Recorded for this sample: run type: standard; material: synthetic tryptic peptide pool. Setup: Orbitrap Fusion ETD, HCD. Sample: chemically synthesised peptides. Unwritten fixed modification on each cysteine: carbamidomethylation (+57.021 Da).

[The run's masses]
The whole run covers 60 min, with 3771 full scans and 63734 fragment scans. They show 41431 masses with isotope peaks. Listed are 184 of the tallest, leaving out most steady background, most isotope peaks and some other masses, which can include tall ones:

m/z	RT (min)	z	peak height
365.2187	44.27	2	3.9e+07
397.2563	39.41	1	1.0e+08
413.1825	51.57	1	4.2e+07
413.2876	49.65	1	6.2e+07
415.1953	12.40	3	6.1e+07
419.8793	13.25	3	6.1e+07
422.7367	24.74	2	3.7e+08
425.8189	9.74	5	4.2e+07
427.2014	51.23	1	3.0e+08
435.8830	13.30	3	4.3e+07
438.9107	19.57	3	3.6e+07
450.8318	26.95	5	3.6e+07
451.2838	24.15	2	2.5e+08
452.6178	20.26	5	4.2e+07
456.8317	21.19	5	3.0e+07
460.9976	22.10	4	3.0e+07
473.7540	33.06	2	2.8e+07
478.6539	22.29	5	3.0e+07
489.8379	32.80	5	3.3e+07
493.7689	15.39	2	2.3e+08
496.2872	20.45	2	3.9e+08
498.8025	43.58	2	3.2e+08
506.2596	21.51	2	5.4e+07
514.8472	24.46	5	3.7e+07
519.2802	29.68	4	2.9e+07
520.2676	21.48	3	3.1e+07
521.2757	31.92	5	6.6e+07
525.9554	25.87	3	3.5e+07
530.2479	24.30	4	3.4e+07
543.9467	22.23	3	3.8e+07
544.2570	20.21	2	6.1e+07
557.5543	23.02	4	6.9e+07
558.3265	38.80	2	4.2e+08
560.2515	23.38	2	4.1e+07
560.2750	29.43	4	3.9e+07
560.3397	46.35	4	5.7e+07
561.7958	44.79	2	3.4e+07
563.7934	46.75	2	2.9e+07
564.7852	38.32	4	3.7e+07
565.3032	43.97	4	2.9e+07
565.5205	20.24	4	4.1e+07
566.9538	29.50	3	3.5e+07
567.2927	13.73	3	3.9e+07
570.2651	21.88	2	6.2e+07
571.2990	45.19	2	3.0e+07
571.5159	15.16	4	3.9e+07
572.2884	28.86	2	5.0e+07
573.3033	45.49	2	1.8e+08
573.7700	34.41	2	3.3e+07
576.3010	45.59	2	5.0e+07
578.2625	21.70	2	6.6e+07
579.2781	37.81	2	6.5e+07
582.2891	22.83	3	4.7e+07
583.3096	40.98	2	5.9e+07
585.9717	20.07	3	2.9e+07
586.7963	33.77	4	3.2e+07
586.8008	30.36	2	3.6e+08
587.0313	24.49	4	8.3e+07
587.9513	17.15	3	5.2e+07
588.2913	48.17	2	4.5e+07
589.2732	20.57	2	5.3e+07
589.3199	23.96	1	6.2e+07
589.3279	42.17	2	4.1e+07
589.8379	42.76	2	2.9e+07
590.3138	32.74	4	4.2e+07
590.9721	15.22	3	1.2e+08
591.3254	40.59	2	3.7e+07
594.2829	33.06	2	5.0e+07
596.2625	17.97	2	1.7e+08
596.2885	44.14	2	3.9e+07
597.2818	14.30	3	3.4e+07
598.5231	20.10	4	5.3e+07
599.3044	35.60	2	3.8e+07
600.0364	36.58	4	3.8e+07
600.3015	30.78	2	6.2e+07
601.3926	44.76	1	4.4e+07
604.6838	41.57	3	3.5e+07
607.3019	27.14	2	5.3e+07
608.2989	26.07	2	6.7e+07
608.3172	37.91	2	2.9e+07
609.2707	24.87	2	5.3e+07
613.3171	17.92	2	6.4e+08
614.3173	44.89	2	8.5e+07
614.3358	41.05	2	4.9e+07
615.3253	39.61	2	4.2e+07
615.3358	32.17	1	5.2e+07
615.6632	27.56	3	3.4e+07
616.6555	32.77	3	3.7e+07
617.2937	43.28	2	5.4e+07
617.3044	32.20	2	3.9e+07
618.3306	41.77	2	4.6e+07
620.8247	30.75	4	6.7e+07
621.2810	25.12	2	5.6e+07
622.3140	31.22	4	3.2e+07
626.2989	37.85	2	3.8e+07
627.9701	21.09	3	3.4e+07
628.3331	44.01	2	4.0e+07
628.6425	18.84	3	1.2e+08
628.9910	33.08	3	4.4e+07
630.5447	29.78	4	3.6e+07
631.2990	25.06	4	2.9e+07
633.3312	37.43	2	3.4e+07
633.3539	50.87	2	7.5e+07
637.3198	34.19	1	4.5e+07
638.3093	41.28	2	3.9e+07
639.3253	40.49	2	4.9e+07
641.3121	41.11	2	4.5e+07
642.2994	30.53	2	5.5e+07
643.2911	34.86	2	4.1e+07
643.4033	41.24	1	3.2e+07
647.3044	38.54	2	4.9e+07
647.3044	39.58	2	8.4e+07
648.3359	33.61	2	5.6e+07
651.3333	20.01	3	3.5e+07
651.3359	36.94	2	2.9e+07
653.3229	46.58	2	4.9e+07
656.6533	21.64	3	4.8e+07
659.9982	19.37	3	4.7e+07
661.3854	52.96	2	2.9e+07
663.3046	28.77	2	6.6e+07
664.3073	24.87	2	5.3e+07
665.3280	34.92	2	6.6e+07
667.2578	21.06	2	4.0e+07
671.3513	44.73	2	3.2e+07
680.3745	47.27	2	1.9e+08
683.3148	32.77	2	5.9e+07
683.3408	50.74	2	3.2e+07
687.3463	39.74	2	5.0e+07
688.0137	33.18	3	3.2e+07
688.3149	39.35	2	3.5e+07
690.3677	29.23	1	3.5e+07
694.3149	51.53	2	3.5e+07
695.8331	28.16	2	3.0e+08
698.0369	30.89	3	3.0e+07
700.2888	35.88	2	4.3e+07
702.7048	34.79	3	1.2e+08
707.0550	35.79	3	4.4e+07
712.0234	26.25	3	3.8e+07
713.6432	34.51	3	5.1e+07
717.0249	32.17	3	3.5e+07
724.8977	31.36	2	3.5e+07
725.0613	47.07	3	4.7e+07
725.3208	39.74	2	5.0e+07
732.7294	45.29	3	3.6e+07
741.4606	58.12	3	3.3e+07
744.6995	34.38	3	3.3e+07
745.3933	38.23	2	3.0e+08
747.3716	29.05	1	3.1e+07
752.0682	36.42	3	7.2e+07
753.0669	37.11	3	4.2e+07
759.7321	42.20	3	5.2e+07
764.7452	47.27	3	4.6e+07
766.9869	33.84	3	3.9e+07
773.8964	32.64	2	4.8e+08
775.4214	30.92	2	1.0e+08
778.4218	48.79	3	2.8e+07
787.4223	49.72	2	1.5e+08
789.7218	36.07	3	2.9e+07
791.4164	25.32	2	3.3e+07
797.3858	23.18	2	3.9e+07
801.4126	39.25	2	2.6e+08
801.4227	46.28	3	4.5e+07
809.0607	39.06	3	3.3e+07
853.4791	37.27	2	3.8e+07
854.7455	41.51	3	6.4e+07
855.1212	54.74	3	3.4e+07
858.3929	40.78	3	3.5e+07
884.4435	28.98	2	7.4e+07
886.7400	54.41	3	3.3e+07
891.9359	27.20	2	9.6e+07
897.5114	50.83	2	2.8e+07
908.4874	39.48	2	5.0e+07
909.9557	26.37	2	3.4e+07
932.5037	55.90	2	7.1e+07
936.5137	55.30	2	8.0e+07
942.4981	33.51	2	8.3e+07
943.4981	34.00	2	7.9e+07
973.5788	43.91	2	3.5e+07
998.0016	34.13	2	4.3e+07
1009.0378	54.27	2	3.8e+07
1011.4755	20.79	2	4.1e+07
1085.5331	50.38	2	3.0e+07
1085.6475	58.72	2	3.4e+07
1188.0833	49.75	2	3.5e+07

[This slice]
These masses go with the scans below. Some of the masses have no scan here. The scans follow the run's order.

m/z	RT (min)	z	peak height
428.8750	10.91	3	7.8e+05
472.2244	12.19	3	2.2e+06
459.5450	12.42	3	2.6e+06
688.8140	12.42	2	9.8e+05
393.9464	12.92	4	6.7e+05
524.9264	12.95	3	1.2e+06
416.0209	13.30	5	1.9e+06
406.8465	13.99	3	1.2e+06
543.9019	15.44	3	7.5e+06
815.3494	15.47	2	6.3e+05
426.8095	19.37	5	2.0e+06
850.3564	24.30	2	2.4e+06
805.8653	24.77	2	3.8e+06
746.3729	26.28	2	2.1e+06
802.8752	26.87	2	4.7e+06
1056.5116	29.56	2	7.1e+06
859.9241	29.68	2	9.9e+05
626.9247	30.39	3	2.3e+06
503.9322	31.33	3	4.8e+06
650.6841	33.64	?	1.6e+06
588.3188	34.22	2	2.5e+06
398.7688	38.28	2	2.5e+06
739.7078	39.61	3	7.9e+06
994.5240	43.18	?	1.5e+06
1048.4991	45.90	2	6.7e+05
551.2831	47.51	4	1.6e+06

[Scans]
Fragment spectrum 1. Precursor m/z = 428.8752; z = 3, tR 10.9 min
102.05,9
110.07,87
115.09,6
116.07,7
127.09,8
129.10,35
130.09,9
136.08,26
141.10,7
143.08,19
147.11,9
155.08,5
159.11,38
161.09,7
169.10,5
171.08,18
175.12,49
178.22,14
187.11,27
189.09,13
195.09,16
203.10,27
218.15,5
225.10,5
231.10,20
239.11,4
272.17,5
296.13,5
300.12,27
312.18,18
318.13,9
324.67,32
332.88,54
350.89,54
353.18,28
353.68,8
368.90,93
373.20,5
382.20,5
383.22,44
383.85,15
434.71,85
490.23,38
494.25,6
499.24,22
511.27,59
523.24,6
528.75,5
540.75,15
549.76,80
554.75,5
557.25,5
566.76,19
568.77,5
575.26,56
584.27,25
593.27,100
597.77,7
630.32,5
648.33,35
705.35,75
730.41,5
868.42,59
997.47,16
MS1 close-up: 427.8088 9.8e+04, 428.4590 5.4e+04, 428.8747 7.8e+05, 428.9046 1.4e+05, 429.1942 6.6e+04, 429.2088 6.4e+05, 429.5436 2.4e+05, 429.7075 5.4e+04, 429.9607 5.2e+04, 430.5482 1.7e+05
Peak assignments:
102.05 Imm-E
110.07 Imm-H
136.08 Imm-Y
159.11 a2
161.09 internal ST-CO
169.10 b2-H2O
171.08 internal ST-H2O
175.12 y1
187.11 b2
189.09 internal ST
195.09 internal GH
203.10 internal TE-CO
231.10 internal TE
300.12 internal STE-H2O
312.18 y2
318.13 internal STE
324.67 y5(2+)
353.18 y6(2+)
353.68 y6(2+) isotope
383.22 y3
434.71 y7(2+)
490.23 y8-H2O(2+)
494.25 y4-NH3
499.24 y8(2+)
511.27 y4
540.75 y9-H2O(2+)
549.76 y9(2+)
584.27 y10-H2O(2+)
593.27 y10(2+)
648.33 y5
705.35 y6
868.42 y7
997.47 y8
Ranking:
#1 VSTEYGHQAHR - very high, 99%

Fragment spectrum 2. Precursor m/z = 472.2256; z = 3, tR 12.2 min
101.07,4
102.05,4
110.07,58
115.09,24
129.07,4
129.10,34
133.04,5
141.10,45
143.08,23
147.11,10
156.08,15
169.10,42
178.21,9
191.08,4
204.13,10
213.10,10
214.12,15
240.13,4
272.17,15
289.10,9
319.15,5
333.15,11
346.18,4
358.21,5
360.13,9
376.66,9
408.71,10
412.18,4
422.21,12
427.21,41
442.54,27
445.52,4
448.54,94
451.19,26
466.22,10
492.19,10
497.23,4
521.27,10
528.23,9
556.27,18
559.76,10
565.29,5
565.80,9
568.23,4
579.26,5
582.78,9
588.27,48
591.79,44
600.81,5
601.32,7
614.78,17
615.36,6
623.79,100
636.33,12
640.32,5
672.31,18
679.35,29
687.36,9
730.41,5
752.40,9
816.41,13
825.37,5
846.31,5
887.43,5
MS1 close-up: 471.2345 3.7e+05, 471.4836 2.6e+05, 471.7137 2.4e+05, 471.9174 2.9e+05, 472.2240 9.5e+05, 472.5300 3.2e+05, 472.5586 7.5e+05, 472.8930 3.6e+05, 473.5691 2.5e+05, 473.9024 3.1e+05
Peak assignments:
101.07 internal AG-CO
110.07 Imm-H
115.09 internal AA-CO
129.07 internal AG
129.10 y1-H2O
133.04 Imm-C(cam)
141.10 a2
143.08 internal AA
147.11 y1
169.10 b2
204.13 y2
240.13 b3
289.10 internal AGC
358.21 y4-CH4SO
360.13 internal AGCA
408.71 y8(2+)
412.18 b9(2+)
422.21 y4
448.54 y14(3+)
466.22 precursor-H2O(3+)
497.23 b11(2+)
521.27 y5
528.23 b6
556.27 y12-CH4SO(2+)
559.76 y11(2+)
579.26 y12-H2O(2+)
588.27 y12(2+)
591.79 y13-CH4SO(2+)
614.78 y13-H2O(2+)
615.36 y7-CH4SO
623.79 y13(2+)
640.32 y14-CH4SO(2+)
672.31 y14(2+)
679.35 y7
752.40 y8-CH4SO
816.41 y8
887.43 y9
Ranking:
#1 APAGCAAHSAVAM(ox)GK - very high, 99%

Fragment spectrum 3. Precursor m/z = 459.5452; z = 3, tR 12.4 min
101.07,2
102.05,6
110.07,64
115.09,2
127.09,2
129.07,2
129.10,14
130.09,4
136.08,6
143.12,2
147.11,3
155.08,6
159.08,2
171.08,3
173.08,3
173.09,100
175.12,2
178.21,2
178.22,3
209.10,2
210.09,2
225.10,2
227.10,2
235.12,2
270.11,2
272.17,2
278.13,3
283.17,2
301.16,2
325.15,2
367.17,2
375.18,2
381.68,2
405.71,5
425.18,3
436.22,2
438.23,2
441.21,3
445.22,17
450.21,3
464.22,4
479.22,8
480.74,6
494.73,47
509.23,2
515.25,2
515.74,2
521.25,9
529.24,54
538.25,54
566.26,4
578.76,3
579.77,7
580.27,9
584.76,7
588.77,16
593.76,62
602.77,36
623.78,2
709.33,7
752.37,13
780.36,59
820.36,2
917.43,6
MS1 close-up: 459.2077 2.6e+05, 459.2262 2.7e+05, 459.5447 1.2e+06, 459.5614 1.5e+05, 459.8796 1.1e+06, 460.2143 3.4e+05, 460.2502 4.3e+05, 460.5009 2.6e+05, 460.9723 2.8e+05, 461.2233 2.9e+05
Peak assignments:
102.05 Imm-E
110.07 Imm-H
136.08 Imm-Y
155.08 y2-H2O
159.08 internal AS
173.09 y2
209.10 internal AH
227.10 internal EP
301.16 b3
367.17 internal AHAS
381.68 b8-H2O(2+)
425.18 internal HASE
450.21 b9-H2O(2+)
464.22 b4
494.73 b10(2+)
521.25 b5
529.24 b11-H2O(2+)
538.25 b11(2+)
593.76 b12-H2O(2+)
602.77 b12(2+)
709.33 b7
752.37 a8
780.36 b8
Ranking:
#1 RGSYGSTAHASEPG - very high, 99%

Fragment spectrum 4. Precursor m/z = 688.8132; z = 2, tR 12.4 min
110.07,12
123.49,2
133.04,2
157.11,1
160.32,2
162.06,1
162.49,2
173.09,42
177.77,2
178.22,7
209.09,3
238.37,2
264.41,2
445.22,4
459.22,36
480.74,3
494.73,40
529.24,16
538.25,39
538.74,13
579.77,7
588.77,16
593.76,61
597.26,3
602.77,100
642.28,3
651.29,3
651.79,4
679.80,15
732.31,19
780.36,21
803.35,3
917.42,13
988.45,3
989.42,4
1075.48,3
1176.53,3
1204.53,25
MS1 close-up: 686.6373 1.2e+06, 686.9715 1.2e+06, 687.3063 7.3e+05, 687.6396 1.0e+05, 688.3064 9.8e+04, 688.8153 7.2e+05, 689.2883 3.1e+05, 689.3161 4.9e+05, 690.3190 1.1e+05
The same neutral mass as scan 3, in a different charge state and at about the same time. Recurring here: that scan's b8, b10(2+), b11(2+), b12(2+) and y2.
Peak assignments:
110.07 Imm-H
173.09 y2
459.22 b9(2+)
494.73 b10(2+)
529.24 b11-H2O(2+)
538.25 b11(2+)
538.74 b11(2+) isotope
593.76 b12-H2O(2+)
597.26 y6
602.77 b12(2+)
642.28 b13-H2O(2+)
651.29 b13(2+)
651.79 b13(2+) isotope
679.80 precursor-H2O(2+)
780.36 b8
917.42 b9
988.45 b10
1075.48 b11
1176.53 a12
1204.53 b12
Ranking:
#1 RGSYGSTAHASEPG - very high, 99%

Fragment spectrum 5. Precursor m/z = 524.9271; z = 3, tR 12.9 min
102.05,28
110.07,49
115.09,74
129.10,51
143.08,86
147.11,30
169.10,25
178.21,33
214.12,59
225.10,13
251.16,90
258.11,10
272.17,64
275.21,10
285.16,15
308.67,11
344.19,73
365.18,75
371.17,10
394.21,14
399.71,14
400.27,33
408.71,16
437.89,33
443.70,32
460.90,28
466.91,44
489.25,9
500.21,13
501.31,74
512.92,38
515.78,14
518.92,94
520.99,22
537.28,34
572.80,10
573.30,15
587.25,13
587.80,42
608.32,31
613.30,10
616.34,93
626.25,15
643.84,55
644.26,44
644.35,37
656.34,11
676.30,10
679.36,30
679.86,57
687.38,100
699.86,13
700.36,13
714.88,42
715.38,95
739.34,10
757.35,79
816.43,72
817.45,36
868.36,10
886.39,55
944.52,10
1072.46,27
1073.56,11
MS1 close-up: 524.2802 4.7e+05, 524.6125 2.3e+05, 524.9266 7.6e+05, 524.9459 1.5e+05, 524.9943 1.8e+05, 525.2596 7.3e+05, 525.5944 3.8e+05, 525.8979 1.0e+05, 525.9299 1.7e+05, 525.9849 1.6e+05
Peak assignments:
102.05 Imm-E
110.07 Imm-H
225.10 internal SH
251.16 y4(2+)
272.17 y2
308.67 y5(2+)
344.19 y6(2+)
399.71 y7-H2O(2+)
400.27 y3
408.71 y7(2+)
437.89 y12(3+)
443.70 b9(2+)
466.91 y13(3+)
500.21 b5
501.31 y4
518.92 precursor-H2O(3+)
537.28 y10(2+)
587.25 b6
587.80 y11(2+)
616.34 y5
626.25 b7-H2O
644.26 b7
656.34 y12(2+)
687.38 y6
739.34 b8-H2O
757.35 b8
816.43 y7
817.45 y7 isotope
868.36 b9-H2O
886.39 b9
1072.46 b11
1073.56 y10
Ranking:
#1 SSSHTSGIEADTKPR - very high, 99%

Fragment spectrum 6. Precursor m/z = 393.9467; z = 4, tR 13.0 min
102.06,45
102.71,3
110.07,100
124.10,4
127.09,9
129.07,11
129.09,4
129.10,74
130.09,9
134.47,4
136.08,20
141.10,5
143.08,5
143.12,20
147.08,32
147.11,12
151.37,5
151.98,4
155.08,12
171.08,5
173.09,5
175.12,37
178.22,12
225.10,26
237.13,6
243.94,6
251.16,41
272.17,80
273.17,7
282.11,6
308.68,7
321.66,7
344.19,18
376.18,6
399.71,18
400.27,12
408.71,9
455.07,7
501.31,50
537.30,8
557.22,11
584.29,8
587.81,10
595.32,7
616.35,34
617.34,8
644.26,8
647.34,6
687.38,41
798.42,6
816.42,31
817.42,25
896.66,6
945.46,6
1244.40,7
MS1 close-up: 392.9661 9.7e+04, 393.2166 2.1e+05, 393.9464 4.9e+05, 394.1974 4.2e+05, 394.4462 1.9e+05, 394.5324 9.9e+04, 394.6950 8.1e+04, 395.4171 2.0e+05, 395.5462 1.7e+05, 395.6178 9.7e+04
Same neutral mass as scan 5, at another charge and at about the same time. The peaks in common include that scan's y4(2+), y5, y5(2+), y6, y6(2+), y7, y7(2+) and y11(2+).
Peak assignments:
102.06 Imm-E
110.07 Imm-H
147.08 a2
175.12 y1
225.10 internal SH
251.16 y4(2+)
272.17 y2
273.17 y2 isotope
308.68 y5(2+)
344.19 y6(2+)
399.71 y7-H2O(2+)
400.27 y3
408.71 y7(2+)
501.31 y4
587.81 y11(2+)
616.35 y5
617.34 y5 isotope
644.26 b7
647.34 y12-H2O(2+)
687.38 y6
798.42 y7-H2O
816.42 y7
817.42 y7 isotope
Ranking:
#1 SSSHTSGIEADTKPR - very high, 99%

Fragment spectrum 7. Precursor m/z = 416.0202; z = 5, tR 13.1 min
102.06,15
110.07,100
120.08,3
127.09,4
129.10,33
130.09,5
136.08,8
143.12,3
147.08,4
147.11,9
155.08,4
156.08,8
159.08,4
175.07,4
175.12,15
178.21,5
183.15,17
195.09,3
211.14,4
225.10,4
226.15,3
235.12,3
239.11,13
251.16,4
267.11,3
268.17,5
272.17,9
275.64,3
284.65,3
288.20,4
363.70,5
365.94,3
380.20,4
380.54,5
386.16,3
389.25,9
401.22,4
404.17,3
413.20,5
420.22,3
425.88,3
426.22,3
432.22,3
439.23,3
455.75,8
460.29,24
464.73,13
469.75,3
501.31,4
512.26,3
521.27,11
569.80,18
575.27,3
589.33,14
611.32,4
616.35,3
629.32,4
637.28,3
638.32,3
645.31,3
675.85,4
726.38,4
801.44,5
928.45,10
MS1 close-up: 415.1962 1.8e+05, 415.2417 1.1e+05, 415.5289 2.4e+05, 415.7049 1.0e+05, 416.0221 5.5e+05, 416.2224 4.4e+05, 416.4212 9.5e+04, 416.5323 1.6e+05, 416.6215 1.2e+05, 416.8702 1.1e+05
Peak assignments:
102.06 Imm-E
110.07 Imm-H
175.12 y1
183.15 internal PI-CO
211.14 internal PI
226.15 b2
235.12 internal HP
239.11 internal TH
267.11 internal HE
288.20 y2
363.70 y6(2+)
380.20 y10(3+)
380.54 y10(3+) isotope
389.25 y3
401.22 b7(2+)
413.20 internal PISD
425.88 y11(3+)
426.22 y11(3+) isotope
439.23 internal THVT
460.29 y4
464.73 y8(2+)
469.75 b8(2+)
512.26 y9-H2O(2+)
521.27 y9(2+)
569.80 y10(2+)
589.33 y5
629.32 y11-H2O(2+)
638.32 y11(2+)
675.85 b12(2+)
726.38 y6
801.44 b7
928.45 y8
Ranking:
#1 PKTHVTHHPISDHEATLR - low, 50%
#2 PKTHVTHHPLSDHEATLR - low, 50%

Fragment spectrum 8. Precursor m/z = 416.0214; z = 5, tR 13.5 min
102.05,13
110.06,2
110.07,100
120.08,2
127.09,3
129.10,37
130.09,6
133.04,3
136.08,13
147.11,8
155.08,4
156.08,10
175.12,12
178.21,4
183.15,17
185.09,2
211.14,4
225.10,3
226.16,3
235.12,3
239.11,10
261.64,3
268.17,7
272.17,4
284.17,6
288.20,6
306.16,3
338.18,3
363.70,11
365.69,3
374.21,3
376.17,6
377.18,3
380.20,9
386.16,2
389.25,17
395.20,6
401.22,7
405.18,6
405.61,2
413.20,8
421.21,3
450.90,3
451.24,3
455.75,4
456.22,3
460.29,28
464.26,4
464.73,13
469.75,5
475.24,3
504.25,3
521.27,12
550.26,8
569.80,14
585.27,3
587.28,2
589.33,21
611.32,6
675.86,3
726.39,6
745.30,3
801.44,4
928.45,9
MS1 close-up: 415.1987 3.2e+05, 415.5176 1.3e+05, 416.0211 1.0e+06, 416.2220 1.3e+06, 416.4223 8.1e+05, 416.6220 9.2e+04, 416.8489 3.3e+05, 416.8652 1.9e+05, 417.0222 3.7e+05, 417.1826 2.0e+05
Peak assignments:
102.05 Imm-E
110.07 Imm-H
175.12 y1
183.15 internal PI-CO
211.14 internal PI
226.16 b2
235.12 internal HP
239.11 internal TH
288.20 y2
338.18 internal THV
363.70 y6(2+)
376.17 internal THH
380.20 y10(3+)
389.25 y3
401.22 b7(2+)
413.20 internal PISD
421.21 y7(2+)
450.90 b12(3+)
451.24 b12(3+) isotope
460.29 y4
464.26 b4
464.73 y8(2+)
475.24 internal HVTH
521.27 y9(2+)
550.26 internal PISDH
569.80 y10(2+)
589.33 y5
726.39 y6
801.44 b7
928.45 y8
Ranking:
#1 PKTHVTHHPISDHEATLR - low, 50%
#2 PKTHVTHHPLSDHEATLR - low, 50%

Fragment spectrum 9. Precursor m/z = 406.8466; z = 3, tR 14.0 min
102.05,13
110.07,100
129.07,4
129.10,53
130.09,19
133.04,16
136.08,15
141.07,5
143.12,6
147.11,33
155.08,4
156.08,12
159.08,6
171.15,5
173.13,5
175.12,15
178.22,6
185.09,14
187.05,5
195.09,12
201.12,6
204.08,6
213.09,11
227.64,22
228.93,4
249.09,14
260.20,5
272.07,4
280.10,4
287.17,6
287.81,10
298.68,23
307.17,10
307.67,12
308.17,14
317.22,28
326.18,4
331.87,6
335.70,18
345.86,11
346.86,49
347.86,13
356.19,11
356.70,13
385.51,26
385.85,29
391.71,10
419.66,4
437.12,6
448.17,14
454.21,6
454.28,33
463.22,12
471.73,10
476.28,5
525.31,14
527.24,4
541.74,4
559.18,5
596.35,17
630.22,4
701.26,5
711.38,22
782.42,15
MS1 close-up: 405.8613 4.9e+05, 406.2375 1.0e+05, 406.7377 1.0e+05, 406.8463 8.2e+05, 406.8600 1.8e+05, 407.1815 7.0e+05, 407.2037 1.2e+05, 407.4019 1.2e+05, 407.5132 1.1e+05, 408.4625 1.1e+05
Peak assignments:
102.05 Imm-E
110.07 Imm-H
129.10 y1-H2O
130.09 y1-NH3
133.04 Imm-C(cam)
147.11 y1
195.09 internal HG
213.09 b2-CH4SO
227.64 y4(2+)
249.09 a2
260.20 y2
298.68 y6(2+)
308.17 internal HGL
317.22 y3
356.19 y7(2+)
385.51 precursor-CH4SO(3+)
385.85 precursor-CH4SO(3+) isotope
391.71 y8(2+)
437.12 b3
454.28 y4
471.73 y9(2+)
525.31 y5
527.24 y10-H2O(2+)
559.18 b5-CH4SO
596.35 y6
630.22 b6-CH4SO
701.26 b7-CH4SO
711.38 y7
782.42 y8
Ranking:
#1 M(ox)ECADAAHGLK - very high, 99%

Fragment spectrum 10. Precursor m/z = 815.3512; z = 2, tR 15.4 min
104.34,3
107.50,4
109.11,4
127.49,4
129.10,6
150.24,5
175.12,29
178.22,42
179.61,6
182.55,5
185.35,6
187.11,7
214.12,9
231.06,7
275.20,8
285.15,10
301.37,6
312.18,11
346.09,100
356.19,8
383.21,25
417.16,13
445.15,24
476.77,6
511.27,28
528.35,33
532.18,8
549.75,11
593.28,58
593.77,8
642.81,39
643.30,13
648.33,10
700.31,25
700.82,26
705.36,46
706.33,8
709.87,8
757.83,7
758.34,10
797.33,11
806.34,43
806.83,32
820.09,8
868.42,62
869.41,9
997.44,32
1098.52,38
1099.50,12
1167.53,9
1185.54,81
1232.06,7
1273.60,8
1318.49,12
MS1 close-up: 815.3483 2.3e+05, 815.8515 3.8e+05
Compared with scan 1, the neutral mass is about 345.08 Da heavier. The peaks in common include that scan's y3, y4, y5, y6, y7, y8, y9(2+) and y10(2+). Shifted by that mass: that scan's b2 to 532.18 (b5 here).
Peak assignments:
175.12 y1
187.11 internal VS
231.06 b2
312.18 y2
346.09 b3
383.21 y3
417.16 a4
445.15 b4
511.27 y4
532.18 b5
549.75 y9(2+)
593.28 y10(2+)
593.77 y10(2+) isotope
642.81 y11(2+)
643.30 y11(2+) isotope
648.33 y5
700.31 y12(2+)
700.82 y12(2+) isotope
705.36 y6
757.83 y13(2+)
758.34 y13(2+) isotope
806.34 precursor-H2O(2+)
806.83 precursor-NH3(2+)
868.42 y7
869.41 y7 isotope
997.44 y8
1098.52 y9
1167.53 y10-H2O
1185.54 y10
1318.49 b12
Ranking:
#1 DDDVSTEYGHQAHR - very high, 99%

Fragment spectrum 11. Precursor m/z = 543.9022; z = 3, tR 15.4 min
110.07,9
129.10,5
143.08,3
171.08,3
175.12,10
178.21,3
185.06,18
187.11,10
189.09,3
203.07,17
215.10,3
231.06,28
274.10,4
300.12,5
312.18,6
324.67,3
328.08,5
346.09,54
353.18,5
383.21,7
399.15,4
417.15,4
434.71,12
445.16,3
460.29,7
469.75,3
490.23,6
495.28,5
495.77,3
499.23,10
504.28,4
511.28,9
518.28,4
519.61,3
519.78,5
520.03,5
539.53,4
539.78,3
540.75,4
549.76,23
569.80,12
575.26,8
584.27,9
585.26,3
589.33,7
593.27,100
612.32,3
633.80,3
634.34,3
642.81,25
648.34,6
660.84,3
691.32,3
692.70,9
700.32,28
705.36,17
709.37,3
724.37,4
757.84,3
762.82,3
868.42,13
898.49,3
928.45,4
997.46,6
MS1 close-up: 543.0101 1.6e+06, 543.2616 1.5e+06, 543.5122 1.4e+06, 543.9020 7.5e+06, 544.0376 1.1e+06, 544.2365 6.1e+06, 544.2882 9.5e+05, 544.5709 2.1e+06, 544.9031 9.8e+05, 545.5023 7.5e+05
The same neutral mass as scan 10, at another charge and at about the same time. Shared peaks include that scan's y6, y7, y8, y9(2+), y10(2+), y11(2+), y12(2+) and y13(2+).
Peak assignments:
110.07 Imm-H
171.08 internal ST-H2O
175.12 y1
187.11 internal VS
189.09 internal ST
203.07 a2
215.10 internal DV
231.06 b2
312.18 y2
324.67 y5(2+)
328.08 b3-H2O
346.09 b3
353.18 y6(2+)
383.21 y3
434.71 y7(2+)
445.16 b4
490.23 y8-H2O(2+)
499.23 y8(2+)
511.28 y4
540.75 y9-H2O(2+)
549.76 y9(2+)
584.27 y10-H2O(2+)
593.27 y10(2+)
633.80 y11-H2O(2+)
642.81 y11(2+)
648.34 y5
691.32 y12-H2O(2+)
700.32 y12(2+)
705.36 y6
757.84 y13(2+)
868.42 y7
997.46 y8
Ranking:
#1 DDDVSTEYGHQAHR - very high, 99%

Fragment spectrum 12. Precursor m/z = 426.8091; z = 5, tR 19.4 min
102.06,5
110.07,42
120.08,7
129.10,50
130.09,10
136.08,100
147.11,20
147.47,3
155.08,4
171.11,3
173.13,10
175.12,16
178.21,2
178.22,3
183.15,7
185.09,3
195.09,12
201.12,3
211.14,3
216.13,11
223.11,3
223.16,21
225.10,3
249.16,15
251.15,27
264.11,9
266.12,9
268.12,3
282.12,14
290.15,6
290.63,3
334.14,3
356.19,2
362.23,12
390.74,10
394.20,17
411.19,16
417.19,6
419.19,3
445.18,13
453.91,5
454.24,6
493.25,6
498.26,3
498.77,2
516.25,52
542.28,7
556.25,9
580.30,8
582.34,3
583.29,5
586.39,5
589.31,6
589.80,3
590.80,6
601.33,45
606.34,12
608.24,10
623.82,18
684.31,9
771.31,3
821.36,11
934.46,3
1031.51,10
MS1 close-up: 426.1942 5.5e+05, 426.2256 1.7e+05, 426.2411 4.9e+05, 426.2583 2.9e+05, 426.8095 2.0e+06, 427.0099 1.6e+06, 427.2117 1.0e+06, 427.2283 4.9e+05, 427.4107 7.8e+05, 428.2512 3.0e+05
Peak assignments:
102.06 Imm-E
110.07 Imm-H
136.08 Imm-Y
173.13 internal IS-CO
175.12 y1
183.15 internal PI-CO
195.09 b2
201.12 internal IS
211.14 internal PI
216.13 internal SK
223.16 internal IH-CO
225.10 internal HS
251.15 internal IH
264.11 b3-H2O
266.12 internal HQ
282.12 b3
290.15 y2
334.14 y5-NH3(2+)
411.19 y6(2+)
417.19 a4
419.19 y3
445.18 b4
453.91 y11(3+)
454.24 y11(3+) isotope
516.25 y8(2+)
556.25 y4
580.30 y9(2+)
608.24 b5
623.82 y10(2+)
684.31 y5
771.31 b6
821.36 y6
934.46 y7
1031.51 y8
Ranking:
#1 GHSYYYISKPIHQHEDR - very high, 99%

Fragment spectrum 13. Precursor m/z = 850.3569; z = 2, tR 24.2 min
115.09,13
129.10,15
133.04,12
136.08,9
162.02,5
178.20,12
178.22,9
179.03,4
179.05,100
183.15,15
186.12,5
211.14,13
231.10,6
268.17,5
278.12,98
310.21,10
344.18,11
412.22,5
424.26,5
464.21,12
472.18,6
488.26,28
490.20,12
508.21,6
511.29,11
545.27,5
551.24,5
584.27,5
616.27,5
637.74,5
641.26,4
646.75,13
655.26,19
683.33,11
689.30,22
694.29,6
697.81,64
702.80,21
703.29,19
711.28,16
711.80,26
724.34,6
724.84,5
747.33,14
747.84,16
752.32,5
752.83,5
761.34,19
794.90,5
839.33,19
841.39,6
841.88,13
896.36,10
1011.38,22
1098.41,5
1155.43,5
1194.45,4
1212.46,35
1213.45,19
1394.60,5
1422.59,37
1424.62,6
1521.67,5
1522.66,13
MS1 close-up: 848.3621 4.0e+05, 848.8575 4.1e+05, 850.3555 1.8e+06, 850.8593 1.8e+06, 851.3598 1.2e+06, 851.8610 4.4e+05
Peak assignments:
133.04 Imm-C(cam)
136.08 Imm-Y
179.05 y1
183.15 internal PL-CO
186.12 internal GK
211.14 internal PL
268.17 internal GPL
278.12 y2
310.21 internal PLV
464.21 b4
488.26 y4
545.27 y5
551.24 b5
646.75 b13-NH3(2+)
655.26 b13(2+)
702.80 b14-H2O(2+)
703.29 b14-NH3(2+)
711.28 b6
711.80 b14(2+)
752.32 b15-H2O(2+)
752.83 b15-NH3(2+)
761.34 b15(2+)
839.33 b7
896.36 b8
1011.38 b9
1098.41 b10
1155.43 b11
1194.45 b12-H2O
1212.46 b12
1213.45 b12 isotope
1394.60 a14
1422.59 b14
1521.67 b15
Ranking:
#1 YGKDSCQGDSGGPLVC - very high, 99%

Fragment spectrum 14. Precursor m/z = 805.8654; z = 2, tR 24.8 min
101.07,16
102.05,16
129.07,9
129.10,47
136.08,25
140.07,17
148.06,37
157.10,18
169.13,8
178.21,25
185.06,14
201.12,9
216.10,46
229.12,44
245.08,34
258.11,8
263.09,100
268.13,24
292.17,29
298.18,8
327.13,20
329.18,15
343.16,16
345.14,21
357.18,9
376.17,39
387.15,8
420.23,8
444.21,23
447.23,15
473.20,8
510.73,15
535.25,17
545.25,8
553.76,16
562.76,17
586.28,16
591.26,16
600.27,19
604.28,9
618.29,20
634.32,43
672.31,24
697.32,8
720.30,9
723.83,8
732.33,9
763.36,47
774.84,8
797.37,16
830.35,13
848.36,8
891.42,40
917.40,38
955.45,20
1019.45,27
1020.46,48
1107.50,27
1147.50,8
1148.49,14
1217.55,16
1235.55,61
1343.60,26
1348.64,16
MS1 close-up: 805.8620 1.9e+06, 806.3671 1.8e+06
Peak assignments:
101.07 Imm-Q
102.05 Imm-E
129.07 internal GA
136.08 Imm-Y
148.06 y1
201.12 internal VE-CO
216.10 internal SQ
229.12 internal VE
245.08 y2-H2O
258.11 internal EGA
263.09 y2
292.17 b2
327.13 internal ESQ-H2O
329.18 internal SQL
343.16 internal QDV
345.14 internal ESQ
357.18 internal QLD
376.17 y3
387.15 internal EGAE
420.23 b3
444.21 internal SQLD
510.73 b9(2+)
535.25 b4
545.25 b10-H2O(2+)
591.26 y5
618.29 b11(2+)
634.32 b5
720.30 y6
723.83 b13-NH3(2+)
732.33 b13(2+)
763.36 b6
830.35 y8-H2O
848.36 y8
891.42 b8
1020.46 b9
1107.50 b10
1217.55 b11-H2O
1235.55 b11
1348.64 b12
Ranking:
#1 YKQDVEGAESQLDE - very high, 99%

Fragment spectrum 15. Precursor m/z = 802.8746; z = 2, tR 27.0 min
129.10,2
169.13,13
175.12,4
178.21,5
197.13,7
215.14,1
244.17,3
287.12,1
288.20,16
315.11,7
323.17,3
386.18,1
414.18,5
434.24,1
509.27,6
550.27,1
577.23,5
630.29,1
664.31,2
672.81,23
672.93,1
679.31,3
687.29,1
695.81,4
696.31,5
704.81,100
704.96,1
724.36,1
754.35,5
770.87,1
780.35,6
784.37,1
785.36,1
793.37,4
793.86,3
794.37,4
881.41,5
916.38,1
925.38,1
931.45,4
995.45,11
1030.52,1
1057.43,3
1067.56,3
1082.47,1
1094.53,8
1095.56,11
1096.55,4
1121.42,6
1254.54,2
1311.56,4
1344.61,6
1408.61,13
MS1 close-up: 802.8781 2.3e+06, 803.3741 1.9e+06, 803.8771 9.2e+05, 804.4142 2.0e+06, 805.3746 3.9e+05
Peak assignments:
169.13 a2
175.12 y1
197.13 b2
288.20 y2
315.11 internal PGC
414.18 internal VPGC
550.27 y4
672.81 y12-CH4SO(2+)
679.31 y5
695.81 y12-H2O(2+)
696.31 y12-NH3(2+)
704.81 y12(2+)
724.36 b7
754.35 y13(2+)
770.87 precursor-CH4SO(2+)
780.35 y6
793.86 precursor-H2O(2+)
794.37 precursor-NH3(2+)
881.41 y7
931.45 y8-CH4SO
995.45 y8
1030.52 y9-CH4SO
1094.53 y9
1254.54 y10
1311.56 y11
1344.61 y12-CH4SO
1408.61 y12
Ranking:
#1 PVPGCVNTTEM(ox)DIR - very high, 99%

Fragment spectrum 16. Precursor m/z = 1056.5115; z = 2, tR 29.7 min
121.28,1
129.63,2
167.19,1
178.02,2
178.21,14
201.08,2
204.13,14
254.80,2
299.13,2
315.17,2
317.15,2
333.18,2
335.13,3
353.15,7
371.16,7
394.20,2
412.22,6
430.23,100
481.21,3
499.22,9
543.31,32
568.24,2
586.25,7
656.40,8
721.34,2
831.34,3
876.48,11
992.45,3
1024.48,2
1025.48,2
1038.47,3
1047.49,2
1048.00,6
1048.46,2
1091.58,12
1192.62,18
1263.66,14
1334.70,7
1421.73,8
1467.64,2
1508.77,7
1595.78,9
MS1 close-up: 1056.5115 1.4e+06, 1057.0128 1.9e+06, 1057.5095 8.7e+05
Peak assignments:
201.08 b2
204.13 y2
299.13 internal STQ-H2O
315.17 y3-H2O
317.15 internal STQ
333.18 y3
371.16 b4-H2O
412.22 y4-H2O
430.23 y4
499.22 b5-H2O
543.31 y5
586.25 b6-H2O
656.40 y6
831.34 b9-H2O
876.48 y8
1047.49 precursor-H2O(2+)
1048.00 precursor-NH3(2+)
1091.58 y10
1192.62 y11
1263.66 y12
1334.70 y13
1421.73 y14
1508.77 y15
1595.78 y16
Ranking:
#1 EASTQSSSAATSQGYILPEGK - very high, 99%

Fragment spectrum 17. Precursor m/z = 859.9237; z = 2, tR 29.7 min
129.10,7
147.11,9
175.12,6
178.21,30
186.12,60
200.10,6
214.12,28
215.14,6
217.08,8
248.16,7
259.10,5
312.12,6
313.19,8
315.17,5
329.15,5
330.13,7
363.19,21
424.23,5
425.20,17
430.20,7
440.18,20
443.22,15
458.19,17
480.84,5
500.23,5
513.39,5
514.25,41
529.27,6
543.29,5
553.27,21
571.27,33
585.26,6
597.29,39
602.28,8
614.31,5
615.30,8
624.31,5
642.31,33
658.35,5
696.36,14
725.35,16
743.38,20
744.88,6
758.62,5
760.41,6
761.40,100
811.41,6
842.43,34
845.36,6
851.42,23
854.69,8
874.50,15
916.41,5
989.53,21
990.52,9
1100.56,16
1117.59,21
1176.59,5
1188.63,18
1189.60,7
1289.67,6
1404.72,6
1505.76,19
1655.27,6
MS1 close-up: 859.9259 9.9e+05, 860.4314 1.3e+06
Peak assignments:
129.10 y1-H2O
147.11 y1
186.12 a2
200.10 internal AQ
214.12 b2
217.08 internal TD
248.16 y2
315.17 b3
363.19 y3
430.20 b4
514.25 internal PTTVD
585.26 b6-NH3
602.28 b6
615.30 internal PTTVDT
744.88 y14-NH3(2+)
761.40 y7
845.36 b8
851.42 precursor-NH3(2+)
874.50 y8
989.53 y9
990.52 y9 isotope
1100.56 y10-NH3
1117.59 y10
1188.63 y11
1289.67 y12
1404.72 y13
1505.76 y14
Ranking:
#1 NVTDTAQDIPTTVDTK - very high, 99%

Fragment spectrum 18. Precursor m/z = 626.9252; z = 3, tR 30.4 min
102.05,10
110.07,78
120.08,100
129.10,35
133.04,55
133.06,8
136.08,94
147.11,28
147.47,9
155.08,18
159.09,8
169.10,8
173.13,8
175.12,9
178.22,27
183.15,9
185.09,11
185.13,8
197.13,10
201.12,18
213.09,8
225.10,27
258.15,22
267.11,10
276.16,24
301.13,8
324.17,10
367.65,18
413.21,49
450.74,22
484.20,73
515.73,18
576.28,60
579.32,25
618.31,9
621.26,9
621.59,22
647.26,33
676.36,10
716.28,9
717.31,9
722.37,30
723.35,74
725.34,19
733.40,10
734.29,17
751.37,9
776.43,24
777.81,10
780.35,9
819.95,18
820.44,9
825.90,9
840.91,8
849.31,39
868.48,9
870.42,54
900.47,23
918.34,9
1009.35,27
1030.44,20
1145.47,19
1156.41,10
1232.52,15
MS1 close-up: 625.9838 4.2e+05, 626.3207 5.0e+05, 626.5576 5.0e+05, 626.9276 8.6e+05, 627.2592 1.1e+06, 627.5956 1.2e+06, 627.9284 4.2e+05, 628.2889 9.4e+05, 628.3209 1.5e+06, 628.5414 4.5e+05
Peak assignments:
102.05 Imm-E
110.07 Imm-H
120.08 Imm-F
129.10 y1-H2O
133.04 Imm-C(cam)
136.08 Imm-Y
147.11 y1
225.10 b2
258.15 y2-H2O
267.11 internal HE
276.16 y2
301.13 internal YH
324.17 b3
367.65 b6(2+)
413.21 y3
484.20 b4
515.73 y7(2+)
576.28 y4
621.26 precursor-NH3(3+)
647.26 b5
716.28 b6-H2O
723.35 y5
734.29 b6
849.31 b7
870.42 y6
1009.35 b8
1030.44 y7
1145.47 y8
1156.41 b9
1232.52 y9
Ranking:
#1 HSVCYSDCFFYHEK - very high, 99%

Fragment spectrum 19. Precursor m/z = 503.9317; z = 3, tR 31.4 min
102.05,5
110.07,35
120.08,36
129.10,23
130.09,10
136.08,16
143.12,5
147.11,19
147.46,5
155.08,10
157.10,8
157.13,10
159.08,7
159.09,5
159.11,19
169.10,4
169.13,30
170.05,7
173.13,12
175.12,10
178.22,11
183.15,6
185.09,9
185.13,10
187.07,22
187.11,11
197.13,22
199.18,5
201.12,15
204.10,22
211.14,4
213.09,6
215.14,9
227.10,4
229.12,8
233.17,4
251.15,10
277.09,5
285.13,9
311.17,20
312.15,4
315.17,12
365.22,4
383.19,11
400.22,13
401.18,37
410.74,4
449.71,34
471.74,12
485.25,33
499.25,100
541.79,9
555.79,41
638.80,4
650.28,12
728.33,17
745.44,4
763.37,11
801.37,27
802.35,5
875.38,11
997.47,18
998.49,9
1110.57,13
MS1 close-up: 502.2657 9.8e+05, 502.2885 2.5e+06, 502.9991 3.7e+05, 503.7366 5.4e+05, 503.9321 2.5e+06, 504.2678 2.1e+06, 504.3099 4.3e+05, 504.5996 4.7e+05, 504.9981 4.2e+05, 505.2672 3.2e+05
Peak assignments:
110.07 Imm-H
187.07 y2-NH3
204.10 y2
311.17 internal PVN
365.22 internal PAPV
383.19 y4-NH3
400.22 y4
401.18 b8(2+)
449.71 b9(2+)
499.25 b10(2+)
555.79 b11(2+)
801.37 b8
997.47 b10
998.49 b10 isotope
1110.57 b11
Ranking:
#1 HSSHPSPAPVLPVNA - high, 90%

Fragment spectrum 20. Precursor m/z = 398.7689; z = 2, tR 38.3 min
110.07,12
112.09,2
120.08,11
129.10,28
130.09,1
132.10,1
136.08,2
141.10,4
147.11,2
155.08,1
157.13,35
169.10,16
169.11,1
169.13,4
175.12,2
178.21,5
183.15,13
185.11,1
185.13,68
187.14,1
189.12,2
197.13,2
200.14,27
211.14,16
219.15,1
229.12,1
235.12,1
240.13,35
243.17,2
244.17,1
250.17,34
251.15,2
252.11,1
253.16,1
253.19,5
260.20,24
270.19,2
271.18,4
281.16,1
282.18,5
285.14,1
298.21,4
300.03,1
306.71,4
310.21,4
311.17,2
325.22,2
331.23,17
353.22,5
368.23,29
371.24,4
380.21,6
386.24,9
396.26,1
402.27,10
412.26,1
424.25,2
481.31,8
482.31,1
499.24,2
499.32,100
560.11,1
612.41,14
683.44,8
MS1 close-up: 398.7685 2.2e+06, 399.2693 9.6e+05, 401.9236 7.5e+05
Peak assignments:
132.10 y1
141.10 internal PA-CO
157.13 a2
169.10 internal PA
183.15 internal IP-CO
185.13 b2
200.14 internal AK
211.14 internal IP
240.13 internal PAA
243.17 y2-NH3
250.17 y5(2+)
260.20 y2
271.18 internal AAK
282.18 internal AIP
298.21 b3
306.71 y6(2+)
331.23 y3
353.22 internal AIPA
368.23 internal PAAK
402.27 y4
499.32 y5
612.41 y6
683.44 y7
Ranking:
#1 LAIPAAKL - very high, 99%

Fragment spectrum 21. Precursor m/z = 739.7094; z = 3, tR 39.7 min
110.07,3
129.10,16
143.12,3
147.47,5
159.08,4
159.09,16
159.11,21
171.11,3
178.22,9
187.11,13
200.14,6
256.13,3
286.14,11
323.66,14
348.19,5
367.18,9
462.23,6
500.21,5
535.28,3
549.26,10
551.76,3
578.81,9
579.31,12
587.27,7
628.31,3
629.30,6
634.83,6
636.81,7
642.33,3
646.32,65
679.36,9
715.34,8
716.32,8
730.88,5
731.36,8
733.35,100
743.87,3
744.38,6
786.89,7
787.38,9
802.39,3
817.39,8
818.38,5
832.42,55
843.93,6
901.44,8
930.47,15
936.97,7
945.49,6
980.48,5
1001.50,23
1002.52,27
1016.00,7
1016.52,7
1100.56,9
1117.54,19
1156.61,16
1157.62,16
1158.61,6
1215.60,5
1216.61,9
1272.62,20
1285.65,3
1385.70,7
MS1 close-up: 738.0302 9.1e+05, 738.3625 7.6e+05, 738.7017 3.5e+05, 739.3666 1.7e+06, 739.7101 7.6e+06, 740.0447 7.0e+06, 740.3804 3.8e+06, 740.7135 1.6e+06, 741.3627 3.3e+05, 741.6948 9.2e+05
Peak assignments:
129.10 y1-H2O
143.12 internal AV-CO
159.09 Imm-W
159.11 internal VS-CO
171.11 internal AV
187.11 internal VS
200.14 b2
286.14 internal AVD
323.66 y6(2+)
348.19 y3
367.18 y7(2+)
462.23 y4
500.21 internal PSNNS
549.26 y5
628.31 y6-H2O
629.30 y6-NH3
636.81 b13(2+)
646.32 y6
715.34 y7-H2O
716.32 y7-NH3
733.35 y7
817.39 b8
818.38 b8 isotope
832.42 y8
930.47 b9
945.49 y9
1001.50 b10
1002.52 y10
1100.56 b11
1117.54 y11
1215.60 b12
1216.61 y12
1272.62 b13
1385.70 b14
Ranking:
#1 AKAGSSEWLAVDGLVSPSNNSK - very high, 99%

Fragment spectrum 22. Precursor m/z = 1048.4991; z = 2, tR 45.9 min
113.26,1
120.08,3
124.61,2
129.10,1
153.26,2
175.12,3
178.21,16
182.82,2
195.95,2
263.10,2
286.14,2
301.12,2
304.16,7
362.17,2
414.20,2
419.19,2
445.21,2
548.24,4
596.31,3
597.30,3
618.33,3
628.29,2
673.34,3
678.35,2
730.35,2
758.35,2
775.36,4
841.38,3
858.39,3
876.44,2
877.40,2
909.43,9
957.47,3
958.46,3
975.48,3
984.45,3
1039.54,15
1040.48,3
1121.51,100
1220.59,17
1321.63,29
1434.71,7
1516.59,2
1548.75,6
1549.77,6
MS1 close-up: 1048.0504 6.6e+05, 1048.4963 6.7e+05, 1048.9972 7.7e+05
Peak assignments:
120.08 Imm-F
175.12 y1
263.10 b2
286.14 internal VGE
301.12 internal GEN
304.16 y2
362.17 b3
414.20 internal GENL
419.19 b4
548.24 b5
758.35 b7-NH3
775.36 b7
858.39 b8-H2O
909.43 y7
957.47 b9-H2O
958.46 b9-NH3
975.48 b9
1121.51 y9
1220.59 y10
1321.63 y11
1434.71 y12
1548.75 y13
1549.77 y13 isotope
Ranking:
#1 FDVGENLTVPDEFTVEER - very high, 99%

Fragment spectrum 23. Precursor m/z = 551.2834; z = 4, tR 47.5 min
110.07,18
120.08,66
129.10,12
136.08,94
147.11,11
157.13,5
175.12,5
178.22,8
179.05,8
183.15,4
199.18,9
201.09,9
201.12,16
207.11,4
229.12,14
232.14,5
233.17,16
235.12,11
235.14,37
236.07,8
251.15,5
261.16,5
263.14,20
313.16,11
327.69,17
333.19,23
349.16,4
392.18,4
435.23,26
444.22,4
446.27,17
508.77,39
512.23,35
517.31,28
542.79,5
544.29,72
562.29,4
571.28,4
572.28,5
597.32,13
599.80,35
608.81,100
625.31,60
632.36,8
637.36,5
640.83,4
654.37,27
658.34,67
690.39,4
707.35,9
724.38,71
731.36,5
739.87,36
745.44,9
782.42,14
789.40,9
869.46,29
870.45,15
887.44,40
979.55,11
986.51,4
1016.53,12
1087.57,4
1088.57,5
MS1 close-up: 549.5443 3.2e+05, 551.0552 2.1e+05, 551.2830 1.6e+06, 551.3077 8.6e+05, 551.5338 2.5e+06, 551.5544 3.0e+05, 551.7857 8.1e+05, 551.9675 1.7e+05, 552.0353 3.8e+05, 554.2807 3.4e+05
Peak assignments:
110.07 Imm-H
120.08 Imm-F
136.08 Imm-Y
175.12 y1
201.09 internal EA
201.12 internal VE-CO
229.12 internal VE
232.14 y2
235.12 b2
235.14 internal VY-CO
263.14 internal VY
313.16 b5(2+)
327.69 y6(2+)
333.19 y3
349.16 b3
392.18 internal YVE
435.23 y8(2+)
444.22 b7(2+)
446.27 y4
508.77 y9(2+)
512.23 b4
517.31 y5
544.29 y10(2+)
597.32 a5
599.80 y11-H2O(2+)
608.81 y11(2+)
625.31 b5
654.37 y6
658.34 y12(2+)
707.35 b6-NH3
724.38 b6
731.36 y13-NH3(2+)
739.87 y13(2+)
782.42 y7
789.40 y14(2+)
869.46 y8
887.44 b7
986.51 b8
1016.53 y9
1087.57 y10
1088.57 y10 isotope
Ranking:
#1 PHNYLVYVEAFSQHAITGR - very high, 99%

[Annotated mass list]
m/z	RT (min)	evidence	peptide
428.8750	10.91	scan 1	VSTEYGHQAHR
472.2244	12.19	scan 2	APAGCAAHSAVAM(ox)GK
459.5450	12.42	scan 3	RGSYGSTAHASEPG
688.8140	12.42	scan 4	RGSYGSTAHASEPG
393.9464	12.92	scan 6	SSSHTSGIEADTKPR
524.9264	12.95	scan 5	SSSHTSGIEADTKPR
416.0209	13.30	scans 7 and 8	PKTHVTHHPISDHEATLR (I or L uncertain)
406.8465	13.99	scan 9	M(ox)ECADAAHGLK
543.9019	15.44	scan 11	DDDVSTEYGHQAHR
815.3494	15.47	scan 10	DDDVSTEYGHQAHR
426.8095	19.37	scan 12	GHSYYYISKPIHQHEDR
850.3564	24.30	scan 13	YGKDSCQGDSGGPLVC
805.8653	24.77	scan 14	YKQDVEGAESQLDE
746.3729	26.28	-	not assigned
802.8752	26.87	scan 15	PVPGCVNTTEM(ox)DIR
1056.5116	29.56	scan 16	EASTQSSSAATSQGYILPEGK
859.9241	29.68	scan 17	NVTDTAQDIPTTVDTK
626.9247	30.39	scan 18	HSVCYSDCFFYHEK
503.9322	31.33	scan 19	HSSHPSPAPVLPVNA
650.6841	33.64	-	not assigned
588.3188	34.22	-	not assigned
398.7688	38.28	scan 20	LAIPAAKL
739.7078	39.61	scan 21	AKAGSSEWLAVDGLVSPSNNSK
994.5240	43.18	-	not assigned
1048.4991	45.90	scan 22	FDVGENLTVPDEFTVEER
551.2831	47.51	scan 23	PHNYLVYVEAFSQHAITGR